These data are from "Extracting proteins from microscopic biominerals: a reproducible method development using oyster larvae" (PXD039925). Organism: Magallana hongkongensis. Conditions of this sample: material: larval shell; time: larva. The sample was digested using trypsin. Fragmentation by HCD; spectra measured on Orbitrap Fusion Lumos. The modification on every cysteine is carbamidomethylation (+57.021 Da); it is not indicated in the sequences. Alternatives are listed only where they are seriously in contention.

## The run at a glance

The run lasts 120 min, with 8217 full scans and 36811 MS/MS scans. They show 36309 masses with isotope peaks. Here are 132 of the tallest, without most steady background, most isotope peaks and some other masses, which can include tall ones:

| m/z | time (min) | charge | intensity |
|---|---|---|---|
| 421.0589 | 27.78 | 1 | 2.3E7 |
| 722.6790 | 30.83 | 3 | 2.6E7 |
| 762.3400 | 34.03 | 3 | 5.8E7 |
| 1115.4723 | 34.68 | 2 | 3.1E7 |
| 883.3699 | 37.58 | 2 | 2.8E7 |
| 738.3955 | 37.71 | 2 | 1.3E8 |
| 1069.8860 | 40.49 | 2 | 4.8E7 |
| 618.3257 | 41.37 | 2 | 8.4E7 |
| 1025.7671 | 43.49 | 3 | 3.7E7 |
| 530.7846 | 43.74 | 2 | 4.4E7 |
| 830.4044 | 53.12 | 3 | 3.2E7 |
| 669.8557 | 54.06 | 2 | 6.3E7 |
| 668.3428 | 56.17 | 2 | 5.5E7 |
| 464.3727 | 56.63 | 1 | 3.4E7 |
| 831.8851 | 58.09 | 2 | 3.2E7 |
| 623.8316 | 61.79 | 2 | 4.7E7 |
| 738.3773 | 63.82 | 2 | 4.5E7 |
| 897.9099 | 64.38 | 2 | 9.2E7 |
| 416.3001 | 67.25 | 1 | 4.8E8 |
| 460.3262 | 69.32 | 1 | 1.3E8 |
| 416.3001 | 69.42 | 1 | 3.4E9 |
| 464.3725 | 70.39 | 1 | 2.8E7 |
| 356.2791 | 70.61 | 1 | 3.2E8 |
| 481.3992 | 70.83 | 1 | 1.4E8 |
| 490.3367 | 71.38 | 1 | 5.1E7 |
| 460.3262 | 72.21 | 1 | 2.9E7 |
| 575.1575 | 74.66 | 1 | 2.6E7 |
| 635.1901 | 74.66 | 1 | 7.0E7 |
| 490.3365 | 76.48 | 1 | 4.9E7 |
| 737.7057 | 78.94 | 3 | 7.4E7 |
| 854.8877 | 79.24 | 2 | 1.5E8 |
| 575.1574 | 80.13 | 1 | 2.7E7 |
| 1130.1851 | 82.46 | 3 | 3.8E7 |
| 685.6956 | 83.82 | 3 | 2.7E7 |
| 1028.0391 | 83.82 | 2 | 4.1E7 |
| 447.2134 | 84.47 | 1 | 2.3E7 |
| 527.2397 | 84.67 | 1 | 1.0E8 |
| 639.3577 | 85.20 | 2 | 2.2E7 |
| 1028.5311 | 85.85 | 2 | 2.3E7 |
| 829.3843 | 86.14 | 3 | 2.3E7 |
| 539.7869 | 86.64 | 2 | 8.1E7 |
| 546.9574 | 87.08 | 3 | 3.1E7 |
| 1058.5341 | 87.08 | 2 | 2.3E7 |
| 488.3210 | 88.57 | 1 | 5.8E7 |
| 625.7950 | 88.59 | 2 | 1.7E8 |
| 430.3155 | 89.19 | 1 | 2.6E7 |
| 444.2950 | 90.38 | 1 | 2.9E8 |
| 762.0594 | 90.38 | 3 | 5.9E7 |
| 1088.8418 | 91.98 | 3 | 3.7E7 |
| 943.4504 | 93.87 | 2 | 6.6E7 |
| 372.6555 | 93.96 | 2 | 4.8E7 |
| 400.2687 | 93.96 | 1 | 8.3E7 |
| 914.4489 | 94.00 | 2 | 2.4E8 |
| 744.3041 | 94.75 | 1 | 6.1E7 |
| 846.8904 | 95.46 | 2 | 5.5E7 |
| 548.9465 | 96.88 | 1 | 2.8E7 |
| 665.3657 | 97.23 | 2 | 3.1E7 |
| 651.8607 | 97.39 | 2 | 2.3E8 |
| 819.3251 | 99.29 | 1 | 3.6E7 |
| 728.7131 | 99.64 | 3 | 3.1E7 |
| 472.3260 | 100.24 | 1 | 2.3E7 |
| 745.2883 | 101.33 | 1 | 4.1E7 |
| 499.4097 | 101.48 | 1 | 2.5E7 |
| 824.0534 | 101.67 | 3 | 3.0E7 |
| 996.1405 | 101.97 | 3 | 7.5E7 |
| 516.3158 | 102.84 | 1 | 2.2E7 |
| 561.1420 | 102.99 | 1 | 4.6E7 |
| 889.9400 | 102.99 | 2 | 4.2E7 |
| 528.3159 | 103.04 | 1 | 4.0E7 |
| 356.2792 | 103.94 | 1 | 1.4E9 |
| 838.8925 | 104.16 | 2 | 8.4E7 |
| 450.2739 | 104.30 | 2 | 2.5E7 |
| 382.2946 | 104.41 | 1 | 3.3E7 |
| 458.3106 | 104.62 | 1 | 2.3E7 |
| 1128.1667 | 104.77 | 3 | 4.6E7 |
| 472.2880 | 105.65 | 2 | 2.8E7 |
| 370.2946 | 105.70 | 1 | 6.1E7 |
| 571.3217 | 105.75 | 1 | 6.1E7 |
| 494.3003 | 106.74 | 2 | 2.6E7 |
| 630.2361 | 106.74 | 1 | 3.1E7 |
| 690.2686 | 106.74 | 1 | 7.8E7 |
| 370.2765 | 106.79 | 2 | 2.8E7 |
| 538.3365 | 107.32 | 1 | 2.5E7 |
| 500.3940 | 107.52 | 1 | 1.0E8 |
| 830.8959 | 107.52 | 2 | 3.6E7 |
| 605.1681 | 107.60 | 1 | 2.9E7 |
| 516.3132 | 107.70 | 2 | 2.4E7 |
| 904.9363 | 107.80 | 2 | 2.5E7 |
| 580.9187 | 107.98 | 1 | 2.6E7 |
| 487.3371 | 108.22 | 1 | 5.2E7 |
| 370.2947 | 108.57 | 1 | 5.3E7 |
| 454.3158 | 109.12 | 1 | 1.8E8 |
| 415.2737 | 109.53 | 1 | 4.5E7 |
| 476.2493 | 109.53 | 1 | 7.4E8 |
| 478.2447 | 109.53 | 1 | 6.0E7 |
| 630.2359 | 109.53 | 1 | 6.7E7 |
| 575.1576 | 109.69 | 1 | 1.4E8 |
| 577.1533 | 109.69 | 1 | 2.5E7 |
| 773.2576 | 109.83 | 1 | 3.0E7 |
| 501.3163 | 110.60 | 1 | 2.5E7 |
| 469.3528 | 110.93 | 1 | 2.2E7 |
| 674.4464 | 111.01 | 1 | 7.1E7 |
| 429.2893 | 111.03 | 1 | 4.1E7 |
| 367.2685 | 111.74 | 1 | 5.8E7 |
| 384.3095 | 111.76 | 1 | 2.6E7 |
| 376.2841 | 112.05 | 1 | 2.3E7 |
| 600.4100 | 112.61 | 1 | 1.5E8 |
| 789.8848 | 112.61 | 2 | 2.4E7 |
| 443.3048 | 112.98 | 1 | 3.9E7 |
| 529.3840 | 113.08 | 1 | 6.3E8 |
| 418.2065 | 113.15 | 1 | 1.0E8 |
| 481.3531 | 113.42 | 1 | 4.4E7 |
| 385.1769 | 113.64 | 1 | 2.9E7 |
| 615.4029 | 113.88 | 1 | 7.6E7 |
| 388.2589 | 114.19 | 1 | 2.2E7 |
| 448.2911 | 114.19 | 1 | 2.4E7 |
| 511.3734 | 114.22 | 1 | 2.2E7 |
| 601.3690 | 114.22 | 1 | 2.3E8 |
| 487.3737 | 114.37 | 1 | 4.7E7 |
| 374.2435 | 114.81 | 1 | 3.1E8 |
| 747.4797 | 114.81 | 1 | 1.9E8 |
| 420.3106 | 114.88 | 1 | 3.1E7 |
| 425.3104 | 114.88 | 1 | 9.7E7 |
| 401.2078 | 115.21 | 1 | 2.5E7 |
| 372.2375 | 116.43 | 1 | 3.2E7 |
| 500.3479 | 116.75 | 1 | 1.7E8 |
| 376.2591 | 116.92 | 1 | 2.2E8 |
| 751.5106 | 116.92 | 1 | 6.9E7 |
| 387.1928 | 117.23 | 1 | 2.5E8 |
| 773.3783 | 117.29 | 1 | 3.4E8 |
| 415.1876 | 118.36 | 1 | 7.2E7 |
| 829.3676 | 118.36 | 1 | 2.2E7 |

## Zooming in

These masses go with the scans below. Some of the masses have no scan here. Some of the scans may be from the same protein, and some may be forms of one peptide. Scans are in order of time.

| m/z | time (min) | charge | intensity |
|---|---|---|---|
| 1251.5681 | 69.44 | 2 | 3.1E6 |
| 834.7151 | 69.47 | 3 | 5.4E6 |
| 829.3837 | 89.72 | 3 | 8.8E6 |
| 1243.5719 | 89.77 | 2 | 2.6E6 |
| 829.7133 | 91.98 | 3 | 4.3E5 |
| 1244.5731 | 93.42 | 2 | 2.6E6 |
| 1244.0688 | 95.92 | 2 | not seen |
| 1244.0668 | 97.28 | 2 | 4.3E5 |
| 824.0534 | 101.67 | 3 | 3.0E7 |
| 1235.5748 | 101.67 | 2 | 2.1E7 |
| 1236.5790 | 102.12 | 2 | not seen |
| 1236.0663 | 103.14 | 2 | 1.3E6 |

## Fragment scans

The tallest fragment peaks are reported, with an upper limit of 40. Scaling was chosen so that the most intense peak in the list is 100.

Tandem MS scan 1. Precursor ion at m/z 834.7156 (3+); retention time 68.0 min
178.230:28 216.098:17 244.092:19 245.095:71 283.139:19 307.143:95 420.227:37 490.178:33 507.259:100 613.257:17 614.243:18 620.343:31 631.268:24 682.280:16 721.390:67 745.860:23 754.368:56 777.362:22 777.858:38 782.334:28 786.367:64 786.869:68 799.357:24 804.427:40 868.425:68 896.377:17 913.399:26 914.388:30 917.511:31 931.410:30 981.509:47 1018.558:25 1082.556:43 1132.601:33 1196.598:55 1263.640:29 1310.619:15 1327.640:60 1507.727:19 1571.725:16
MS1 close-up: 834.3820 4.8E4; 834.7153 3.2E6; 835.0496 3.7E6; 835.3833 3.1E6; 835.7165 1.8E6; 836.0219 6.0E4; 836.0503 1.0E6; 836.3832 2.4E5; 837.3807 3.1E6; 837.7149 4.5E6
What it could be: {"ATQDNTSVNPM[Oxidation]MNTLM[Oxidation]TLSLCK": 0.95}
Protein: Clip domain-containing protein (A0A8W8L2E2, Magallana gigas)
Assignments: 507.26 -> y4 | 307.14 -> y2 | 245.10 -> int PM[Oxidation] | 786.87 -> y13^2+ M+1 | 868.43 -> y7 | 721.39 -> y6 | 786.37 -> y13^2+ | 1327.64 -> y11 | 754.37 -> y13-CH4SO^2+ | 1196.60 -> y10 | 981.51 -> y8 | 1082.56 -> y9 | 804.43 -> y7-CH4SO | 777.86 -> y13-NH3^2+ | 420.23 -> y3 | 490.18 -> int NPM[Oxidation]M | 1132.60 -> y10-CH4SO | 917.51 -> y8-CH4SO | 620.34 -> y5 | 931.41 -> b9 | 914.39 -> b9-NH3 | 1263.64 -> y11-CH4SO | 913.40 -> b9-H2O | 1018.56 -> y9-CH4SO | 799.36 -> b8-H2O | 631.27 -> b6 | 777.36 -> y13-H2O^2+ | 283.14 -> b3-H2O | 244.09 -> int QD | 1507.73 -> y13-CH4SO | 614.24 -> b6-NH3 | 613.26 -> b6-H2O | 216.10 -> int NT | 1571.73 -> y13 | 1310.62 -> y11-NH3

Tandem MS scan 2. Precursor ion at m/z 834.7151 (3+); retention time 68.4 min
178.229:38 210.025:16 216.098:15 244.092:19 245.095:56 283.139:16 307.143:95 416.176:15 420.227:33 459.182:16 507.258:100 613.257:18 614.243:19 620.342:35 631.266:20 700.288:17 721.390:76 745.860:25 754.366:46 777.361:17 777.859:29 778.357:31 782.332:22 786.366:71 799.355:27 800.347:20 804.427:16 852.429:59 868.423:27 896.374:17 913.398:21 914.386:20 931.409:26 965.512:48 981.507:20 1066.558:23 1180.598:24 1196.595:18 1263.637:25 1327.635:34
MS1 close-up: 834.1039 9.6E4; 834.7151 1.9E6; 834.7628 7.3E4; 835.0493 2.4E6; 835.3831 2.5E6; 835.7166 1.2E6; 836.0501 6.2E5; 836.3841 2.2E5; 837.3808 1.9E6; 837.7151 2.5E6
Same precursor as scan 1 and at about the same time. A modification may sit on another residue here, which would move the fragments between the two sites. The peaks in common include that scan's b9, y2, y3, y4, y5, y6, y11 and y13^2+.
What it could be: {"ATQDNTSVNPM[Oxidation]M[Oxidation]NTLMTLSLCK": 0.98}
Protein: Clip domain-containing protein (A0A8W8L2E2, Magallana gigas)
Assignments: 507.26 -> y4 | 307.14 -> y2 | 721.39 -> y6 | 786.37 -> y13^2+ | 852.43 -> y7 | 245.10 -> int PM[Oxidation] | 965.51 -> y8 | 754.37 -> y13-CH4SO^2+ | 620.34 -> y5 | 1327.64 -> y11 | 420.23 -> y3 | 778.36 -> y13-NH3^2+ M+1 | 777.86 -> y13-NH3^2+ | 799.36 -> b8-H2O | 931.41 -> b9 | 1263.64 -> y11-CH4SO | 1180.60 -> y10 | 1066.56 -> y9 | 913.40 -> b9-H2O | 800.35 -> b8-NH3 | 631.27 -> b6 | 914.39 -> b9-NH3 | 244.09 -> int QD | 614.24 -> b6-NH3 | 613.26 -> b6-H2O | 700.29 -> b7-H2O | 777.36 -> y13-H2O^2+ | 459.18 -> int TQDN | 283.14 -> b3-H2O | 416.18 -> b4 | 216.10 -> int NT

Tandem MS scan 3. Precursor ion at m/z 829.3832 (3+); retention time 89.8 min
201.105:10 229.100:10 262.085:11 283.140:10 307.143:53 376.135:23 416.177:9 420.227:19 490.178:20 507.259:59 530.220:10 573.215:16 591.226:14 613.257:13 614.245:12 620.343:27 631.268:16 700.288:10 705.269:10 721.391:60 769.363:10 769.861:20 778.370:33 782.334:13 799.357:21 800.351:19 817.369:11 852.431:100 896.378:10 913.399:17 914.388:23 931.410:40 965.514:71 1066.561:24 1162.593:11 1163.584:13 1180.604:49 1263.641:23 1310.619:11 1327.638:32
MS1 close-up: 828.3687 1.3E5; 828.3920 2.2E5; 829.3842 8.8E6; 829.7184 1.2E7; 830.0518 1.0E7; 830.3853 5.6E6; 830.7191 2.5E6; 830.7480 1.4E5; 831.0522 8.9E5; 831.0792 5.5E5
Compared with scan 2, this peptide measures about 16.00 Da lighter. The peaks in common include that scan's y4, y5, y6, y7, y8, y9, y10 and y11. Moved by the same mass, divided by the ion's charge: scan 2's y13^2+ to 778.37.
What it could be: {"ATQDNTSVNPMM[Oxidation]NTLMTLSLCK": 0.95}
Protein: Clip domain-containing protein (A0A8W8L2E2, Magallana gigas)
Assignments: 852.43 -> y7 | 965.51 -> y8 | 721.39 -> y6 | 507.26 -> y4 | 307.14 -> y2 | 1180.60 -> y10 | 931.41 -> b9 | 778.37 -> y13^2+ | 1327.64 -> y11 | 620.34 -> y5 | 1066.56 -> y9 | 1263.64 -> y11-CH4SO | 376.14 -> int PMM[Oxidation] | 914.39 -> b9-NH3 | 799.36 -> b8-H2O | 490.18 -> int NPMM[Oxidation] | 769.86 -> y13-NH3^2+ | 420.23 -> y3 | 913.40 -> b9-H2O | 631.27 -> b6 | 591.23 -> int PMM[Oxidation]NT | 1163.58 -> y10-NH3 | 613.26 -> b6-H2O | 614.25 -> b6-NH3 | 1310.62 -> y11-NH3 | 1162.59 -> y10-H2O | 262.09 -> int M[Oxidation]N | 817.37 -> b8 | 201.11 -> int PM-CO | 229.10 -> int PM | 530.22 -> b5 | 700.29 -> b7-H2O | 283.14 -> b3-H2O | 769.36 -> y13-H2O^2+ | 416.18 -> b4

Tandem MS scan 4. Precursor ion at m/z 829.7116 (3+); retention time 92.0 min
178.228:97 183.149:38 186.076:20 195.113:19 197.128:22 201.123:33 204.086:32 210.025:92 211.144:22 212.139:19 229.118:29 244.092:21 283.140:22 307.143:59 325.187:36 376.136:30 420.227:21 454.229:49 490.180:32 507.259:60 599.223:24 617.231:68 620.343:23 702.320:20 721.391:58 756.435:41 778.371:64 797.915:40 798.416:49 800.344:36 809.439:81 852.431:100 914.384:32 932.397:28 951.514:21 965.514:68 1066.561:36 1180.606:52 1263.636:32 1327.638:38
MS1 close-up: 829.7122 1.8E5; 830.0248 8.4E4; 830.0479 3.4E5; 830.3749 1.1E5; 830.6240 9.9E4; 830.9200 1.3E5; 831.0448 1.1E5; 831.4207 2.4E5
Compared with scan 3, the neutral mass is about 0.99 Da heavier. Shared peaks include scan 3's y5, y6, y7, y8, y9, y10, y11 and y13^2+. Moved by the same mass: scan 3's b9 to 932.40.
What it could be: {"ATQDN[Deamidated]TSVNPMM[Oxidation]NTLMTLSLCK": 0.60, "ATQDN[Deamidated]TSVNPM[Oxidation]MNTLMTLSLCK": 0.20, "ATQDNTSVN[Deamidated]PMM[Oxidation]NTLMTLSLCK": 0.15}
Same sequence; the site is what is uncertain.
Protein: Clip domain-containing protein (A0A8W8L2E2, Magallana gigas)
Assignments for the leading candidate: 852.43 -> y7 | 965.51 -> y8 | 778.37 -> y13^2+ | 507.26 -> y4 | 307.14 -> y2 | 721.39 -> y6 | 1180.61 -> y10 | 1327.64 -> y11 | 800.34 -> b8-H2O | 1066.56 -> y9 | 201.12 -> int LS | 914.38 -> b9-H2O | 1263.64 -> y11-CH4SO | 490.18 -> int NPMM[Oxidation] | 376.14 -> int PMM[Oxidation] | 932.40 -> b9 | 620.34 -> y5 | 283.14 -> b3-H2O | 420.23 -> y3 | 244.09 -> int QD

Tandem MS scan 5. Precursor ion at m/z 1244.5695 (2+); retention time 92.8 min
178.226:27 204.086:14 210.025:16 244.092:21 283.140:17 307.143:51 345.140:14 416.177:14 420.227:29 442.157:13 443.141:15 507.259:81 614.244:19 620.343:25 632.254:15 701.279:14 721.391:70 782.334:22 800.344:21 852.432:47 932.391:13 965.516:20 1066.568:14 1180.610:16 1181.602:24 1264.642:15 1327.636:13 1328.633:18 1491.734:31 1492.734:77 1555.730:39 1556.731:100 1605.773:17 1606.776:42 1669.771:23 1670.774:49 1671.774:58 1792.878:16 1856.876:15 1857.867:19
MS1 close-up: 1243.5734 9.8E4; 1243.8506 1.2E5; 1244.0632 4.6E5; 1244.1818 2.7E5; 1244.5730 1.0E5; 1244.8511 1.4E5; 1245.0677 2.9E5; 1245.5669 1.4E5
What it could be: {"ATQDN[Deamidated]TSVNPMM[Oxidation]NTLMTLSLCK as its M+1 isotope": 0.85}
Protein: Clip domain-containing protein (A0A8W8L2E2, Magallana gigas)
Assignments: 1556.73 -> y13 M+1 | 507.26 -> y4 | 1492.73 -> y13-CH4SO M+1 | 721.39 -> y6 | 1671.77 -> y14 M+2 | 307.14 -> y2 | 1670.77 -> y14 M+1 | 852.43 -> y7 | 1606.78 -> y14-CH4SO M+1 | 1555.73 -> y13 | 1491.73 -> y13-CH4SO | 420.23 -> y3 | 620.34 -> y5 | 1669.77 -> y14 | 800.34 -> b8-H2O | 244.09 -> int QD | 965.52 -> y8 | 614.24 -> b6-H2O | 1328.63 -> y11 M+1 | 1605.77 -> y14-CH4SO | 283.14 -> b3-H2O | 1180.61 -> y10 | 632.25 -> b6 | 345.14 -> int TQD | 701.28 -> b7-H2O | 1066.57 -> y9 | 416.18 -> b4 | 932.39 -> b9 | 1327.64 -> y11

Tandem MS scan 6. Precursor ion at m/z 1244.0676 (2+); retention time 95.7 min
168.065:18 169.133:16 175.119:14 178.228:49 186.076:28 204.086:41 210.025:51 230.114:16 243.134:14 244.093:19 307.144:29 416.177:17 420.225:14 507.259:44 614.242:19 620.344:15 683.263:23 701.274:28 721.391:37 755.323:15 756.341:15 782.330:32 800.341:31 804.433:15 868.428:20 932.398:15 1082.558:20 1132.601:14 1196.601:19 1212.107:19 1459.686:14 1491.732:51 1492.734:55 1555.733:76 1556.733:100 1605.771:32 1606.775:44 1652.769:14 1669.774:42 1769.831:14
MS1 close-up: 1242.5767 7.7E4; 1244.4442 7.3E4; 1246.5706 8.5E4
Relative to scan 3, this peptide measures about 0.99 Da heavier. The peaks in common include scan 3's b4, y2, y3, y4, y5 and y6. Shifted by that mass: that scan's b9 to 932.40.
What it could be: {"ATQDN[Deamidated]TSVNPMMNTLM[Oxidation]TLSLCK": 0.90}
Protein: Clip domain-containing protein (A0A8W8L2E2, Magallana gigas)
Assignments: 1556.73 -> y13 M+1 | 1555.73 -> y13 | 1492.73 -> y13-CH4SO M+1 | 1491.73 -> y13-CH4SO | 507.26 -> y4 | 1606.78 -> y14-CH4SO M+1 | 1669.77 -> y14 | 721.39 -> y6 | 1605.77 -> y14-CH4SO | 800.34 -> b8-H2O | 307.14 -> y2 | 701.27 -> b7-H2O | 868.43 -> y7 | 1082.56 -> y9 | 1196.60 -> y10 | 614.24 -> b6-H2O | 416.18 -> b4 | 932.40 -> b9 | 620.34 -> y5 | 804.43 -> y7-CH4SO | 1132.60 -> y10-CH4SO | 420.23 -> y3

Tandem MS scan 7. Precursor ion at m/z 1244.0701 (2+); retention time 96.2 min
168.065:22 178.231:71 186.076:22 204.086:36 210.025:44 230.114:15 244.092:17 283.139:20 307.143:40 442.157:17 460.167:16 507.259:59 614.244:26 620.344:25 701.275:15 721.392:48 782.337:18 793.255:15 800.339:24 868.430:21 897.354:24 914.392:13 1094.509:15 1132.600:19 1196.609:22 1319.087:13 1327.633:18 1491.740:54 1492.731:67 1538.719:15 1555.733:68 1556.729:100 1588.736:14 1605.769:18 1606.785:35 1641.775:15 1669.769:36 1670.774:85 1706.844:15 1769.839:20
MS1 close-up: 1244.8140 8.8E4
What it could be: {"ATQDN[Deamidated]TSVNPMMNTLM[Oxidation]TLSLCK": 0.45, "ATQDNTSVNPMMNTLM[Oxidation]TLSLCK as its M+1 isotope": 0.40}
The 1 Da shift has two readings: isotope or deamidation.
Protein: Clip domain-containing protein (A0A8W8L2E2, Magallana gigas)
Assignments for the leading candidate: 1556.73 -> y13 M+1 | 1555.73 -> y13 | 507.26 -> y4 | 1491.74 -> y13-CH4SO | 721.39 -> y6 | 307.14 -> y2 | 1669.77 -> y14 | 614.24 -> b6-H2O | 620.34 -> y5 | 800.34 -> b8-H2O | 1196.61 -> y10 | 868.43 -> y7 | 283.14 -> b3-H2O | 1132.60 -> y10-CH4SO | 1327.63 -> y11 | 1605.77 -> y14-CH4SO | 460.17 -> int TQDN[Deamidated] | 701.28 -> b7-H2O | 1538.72 -> y13-NH3 | 914.39 -> b9-H2O

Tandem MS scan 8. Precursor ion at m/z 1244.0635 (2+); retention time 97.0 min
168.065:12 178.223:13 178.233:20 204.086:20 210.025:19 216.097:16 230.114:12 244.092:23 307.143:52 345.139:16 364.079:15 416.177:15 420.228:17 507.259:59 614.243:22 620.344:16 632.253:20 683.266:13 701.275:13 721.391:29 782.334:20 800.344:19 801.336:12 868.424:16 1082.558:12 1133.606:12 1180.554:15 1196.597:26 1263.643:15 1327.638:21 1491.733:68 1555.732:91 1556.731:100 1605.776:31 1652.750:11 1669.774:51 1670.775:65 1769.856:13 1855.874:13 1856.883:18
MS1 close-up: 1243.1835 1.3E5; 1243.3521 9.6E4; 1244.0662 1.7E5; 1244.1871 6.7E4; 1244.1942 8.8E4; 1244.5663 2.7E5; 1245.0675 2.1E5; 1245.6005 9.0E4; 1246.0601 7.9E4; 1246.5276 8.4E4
Same precursor as scan 6. The peaks in common include scan 6's y4, y5, y6, y7, y9, y10, y13 and y14.
What it could be: {"ATQDN[Deamidated]TSVNPMMNTLM[Oxidation]TLSLCK": 0.90}
Protein: Clip domain-containing protein (A0A8W8L2E2, Magallana gigas)
Assignments: 1556.73 -> y13 M+1 | 1555.73 -> y13 | 1491.73 -> y13-CH4SO | 1670.78 -> y14 M+1 | 507.26 -> y4 | 307.14 -> y2 | 1669.77 -> y14 | 1605.78 -> y14-CH4SO | 721.39 -> y6 | 1196.60 -> y10 | 244.09 -> int QD | 614.24 -> b6-H2O | 1327.64 -> y11 | 632.25 -> b6 | 800.34 -> b8-H2O | 1856.88 -> y16 M+1 | 420.23 -> y3 | 620.34 -> y5 | 216.10 -> int NT | 868.42 -> y7 | 345.14 -> int TQD | 416.18 -> b4 | 1263.64 -> y11-CH4SO | 701.28 -> b7-H2O | 1855.87 -> y16 | 1082.56 -> y9 | 230.11 -> int TQ | 1652.75 -> y14-NH3

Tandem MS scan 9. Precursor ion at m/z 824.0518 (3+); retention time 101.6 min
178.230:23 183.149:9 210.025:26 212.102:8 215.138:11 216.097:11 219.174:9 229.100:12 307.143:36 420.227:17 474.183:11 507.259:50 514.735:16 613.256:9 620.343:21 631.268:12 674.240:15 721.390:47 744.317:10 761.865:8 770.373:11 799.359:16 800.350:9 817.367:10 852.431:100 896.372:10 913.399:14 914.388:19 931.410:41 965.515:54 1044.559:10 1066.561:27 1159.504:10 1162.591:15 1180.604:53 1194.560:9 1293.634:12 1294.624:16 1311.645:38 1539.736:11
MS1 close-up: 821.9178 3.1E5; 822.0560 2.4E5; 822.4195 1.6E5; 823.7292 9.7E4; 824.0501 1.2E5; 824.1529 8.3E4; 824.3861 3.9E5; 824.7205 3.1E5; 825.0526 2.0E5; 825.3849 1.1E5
Compared with scan 3, the neutral mass is about 15.99 Da lighter. The peaks in common include scan 3's y3, y4, y5, y6, y7, y8, y9 and y10. Shifted by that mass, divided by the ion's charge: scan 3's y11 to 1311.65, y13^2+ to 770.37.
What it could be: {"ATQDNTSVNPMMNTLMTLSLCK": 0.99}
Protein: Clip domain-containing protein (A0A8W8L2E2, Magallana gigas)
Assignments: 852.43 -> y7 | 965.52 -> y8 | 1180.60 -> y10 | 507.26 -> y4 | 721.39 -> y6 | 931.41 -> b9 | 1311.65 -> y11 | 307.14 -> y2 | 1066.56 -> y9 | 620.34 -> y5 | 914.39 -> b9-NH3 | 420.23 -> y3 | 799.36 -> b8-H2O | 1294.62 -> y11-NH3 | 1162.59 -> y10-H2O | 913.40 -> b9-H2O | 1293.63 -> y11-H2O | 631.27 -> b6 | 229.10 -> int PM | 474.18 -> int NPMM | 215.14 -> int TL | 770.37 -> y13^2+ | 1539.74 -> y13 | 216.10 -> int NT | 817.37 -> b8 | 1159.50 -> b11 | 613.26 -> b6-H2O | 212.10 -> int NP | 761.87 -> y13-NH3^2+

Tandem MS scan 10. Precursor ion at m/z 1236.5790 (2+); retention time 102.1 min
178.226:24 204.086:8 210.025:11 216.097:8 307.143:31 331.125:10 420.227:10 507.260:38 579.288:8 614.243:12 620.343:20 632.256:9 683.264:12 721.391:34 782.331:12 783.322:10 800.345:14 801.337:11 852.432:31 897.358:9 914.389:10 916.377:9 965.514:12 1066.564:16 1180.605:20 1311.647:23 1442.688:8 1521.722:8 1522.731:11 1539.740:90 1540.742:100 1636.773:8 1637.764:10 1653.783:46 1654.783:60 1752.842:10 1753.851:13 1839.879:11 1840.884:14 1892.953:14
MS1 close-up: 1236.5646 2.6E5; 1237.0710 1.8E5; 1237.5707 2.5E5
What it could be: {"ATQDNTSVNPMMNTLMTLSLCK as its M+2 isotope": 0.85, "ATQDN[Deamidated]TSVNPMMNTLMTLSLCK as its M+1 isotope": 0.10}
The 1 Da shift has two readings: isotope or deamidation.
Protein: Clip domain-containing protein (A0A8W8L2E2, Magallana gigas)
Assignments for the leading candidate: 1540.74 -> y13 M+1 | 1539.74 -> y13 | 1654.78 -> y14 M+1 | 1653.78 -> y14 | 507.26 -> y4 | 721.39 -> y6 | 307.14 -> y2 | 852.43 -> y7 | 1311.65 -> y11 | 620.34 -> y5 | 1180.61 -> y10 | 1066.56 -> y9 | 800.35 -> b8-NH3 | 1840.88 -> y16 M+1 | 1753.85 -> y15 M+1 | 614.24 -> b6-NH3 | 965.51 -> y8 | 1839.88 -> y16 | 1522.73 -> y13-H2O M+1 | 420.23 -> y3 | 1752.84 -> y15 | 914.39 -> b9-NH3 | 331.13 -> int DNT | 216.10 -> int NT | 1442.69 -> y12 | 1521.72 -> y13-H2O

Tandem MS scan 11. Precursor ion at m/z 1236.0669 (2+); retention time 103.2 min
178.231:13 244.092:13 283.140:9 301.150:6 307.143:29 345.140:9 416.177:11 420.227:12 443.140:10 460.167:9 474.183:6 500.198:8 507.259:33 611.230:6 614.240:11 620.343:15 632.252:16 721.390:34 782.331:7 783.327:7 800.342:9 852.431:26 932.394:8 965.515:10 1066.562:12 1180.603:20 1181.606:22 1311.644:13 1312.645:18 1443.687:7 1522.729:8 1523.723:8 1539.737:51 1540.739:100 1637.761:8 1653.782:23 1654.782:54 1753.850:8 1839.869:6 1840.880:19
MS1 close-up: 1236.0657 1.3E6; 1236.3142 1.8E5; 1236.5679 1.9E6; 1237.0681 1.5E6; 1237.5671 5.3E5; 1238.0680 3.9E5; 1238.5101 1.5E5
Compared with scan 9, the neutral mass is about 0.99 Da heavier. Recurring here: that scan's y5, y6, y7, y8, y9, y10, y11 and y13. Shifted by that mass: that scan's b6 to 632.25, b9 to 932.39.
What it could be: {"ATQDN[Deamidated]TSVNPMMNTLMTLSLCK": 0.90}
Protein: Clip domain-containing protein (A0A8W8L2E2, Magallana gigas)
Assignments: 1539.74 -> y13 | 721.39 -> y6 | 507.26 -> y4 | 307.14 -> y2 | 852.43 -> y7 | 1653.78 -> y14 | 1181.61 -> y10 M+1 | 1180.60 -> y10 | 1312.65 -> y11 M+1 | 632.25 -> b6 | 620.34 -> y5 | 244.09 -> int QD | 1311.64 -> y11 | 420.23 -> y3 | 1066.56 -> y9 | 614.24 -> b6-H2O | 416.18 -> b4 | 965.52 -> y8 | 460.17 -> int TQDN[Deamidated] | 283.14 -> b3-H2O | 345.14 -> int TQD | 800.34 -> b8-H2O | 932.39 -> b9 | 474.18 -> int NPMM | 1839.87 -> y16 | 301.15 -> b3

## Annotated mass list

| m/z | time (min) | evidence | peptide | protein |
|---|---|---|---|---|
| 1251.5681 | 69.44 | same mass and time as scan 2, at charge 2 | ATQDNTSVNPM[Oxidation]M[Oxidation]NTLMTLSLCK | Clip domain-containing protein (A0A8W8L2E2) |
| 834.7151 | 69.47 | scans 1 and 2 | ATQDNTSVNPM[Oxidation]M[Oxidation]NTLMTLSLCK | Clip domain-containing protein (A0A8W8L2E2) |
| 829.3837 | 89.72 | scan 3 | ATQDNTSVNPMM[Oxidation]NTLMTLSLCK | Clip domain-containing protein (A0A8W8L2E2) |
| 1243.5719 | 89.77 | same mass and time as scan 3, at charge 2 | ATQDNTSVNPMM[Oxidation]NTLMTLSLCK | Clip domain-containing protein (A0A8W8L2E2) |
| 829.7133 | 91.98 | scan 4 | ATQDN[Deamidated]TSVNPMM[Oxidation]NTLMTLSLCK (site uncertain) | Clip domain-containing protein (A0A8W8L2E2) |
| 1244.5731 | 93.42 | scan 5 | ATQDN[Deamidated]TSVNPMM[Oxidation]NTLMTLSLCK as its M+1 isotope | Clip domain-containing protein (A0A8W8L2E2) |
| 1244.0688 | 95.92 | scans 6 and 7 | ATQDN[Deamidated]TSVNPMMNTLM[Oxidation]TLSLCK | Clip domain-containing protein (A0A8W8L2E2) |
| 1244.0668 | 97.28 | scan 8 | ATQDN[Deamidated]TSVNPMMNTLM[Oxidation]TLSLCK | Clip domain-containing protein (A0A8W8L2E2) |
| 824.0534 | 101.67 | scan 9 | ATQDNTSVNPMMNTLMTLSLCK | Clip domain-containing protein (A0A8W8L2E2) |
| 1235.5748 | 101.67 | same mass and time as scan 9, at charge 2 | ATQDNTSVNPMMNTLMTLSLCK | Clip domain-containing protein (A0A8W8L2E2) |
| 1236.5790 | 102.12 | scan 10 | ATQDNTSVNPMMNTLMTLSLCK as its M+2 isotope | Clip domain-containing protein (A0A8W8L2E2) |
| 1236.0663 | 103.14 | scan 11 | ATQDN[Deamidated]TSVNPMMNTLMTLSLCK | Clip domain-containing protein (A0A8W8L2E2) |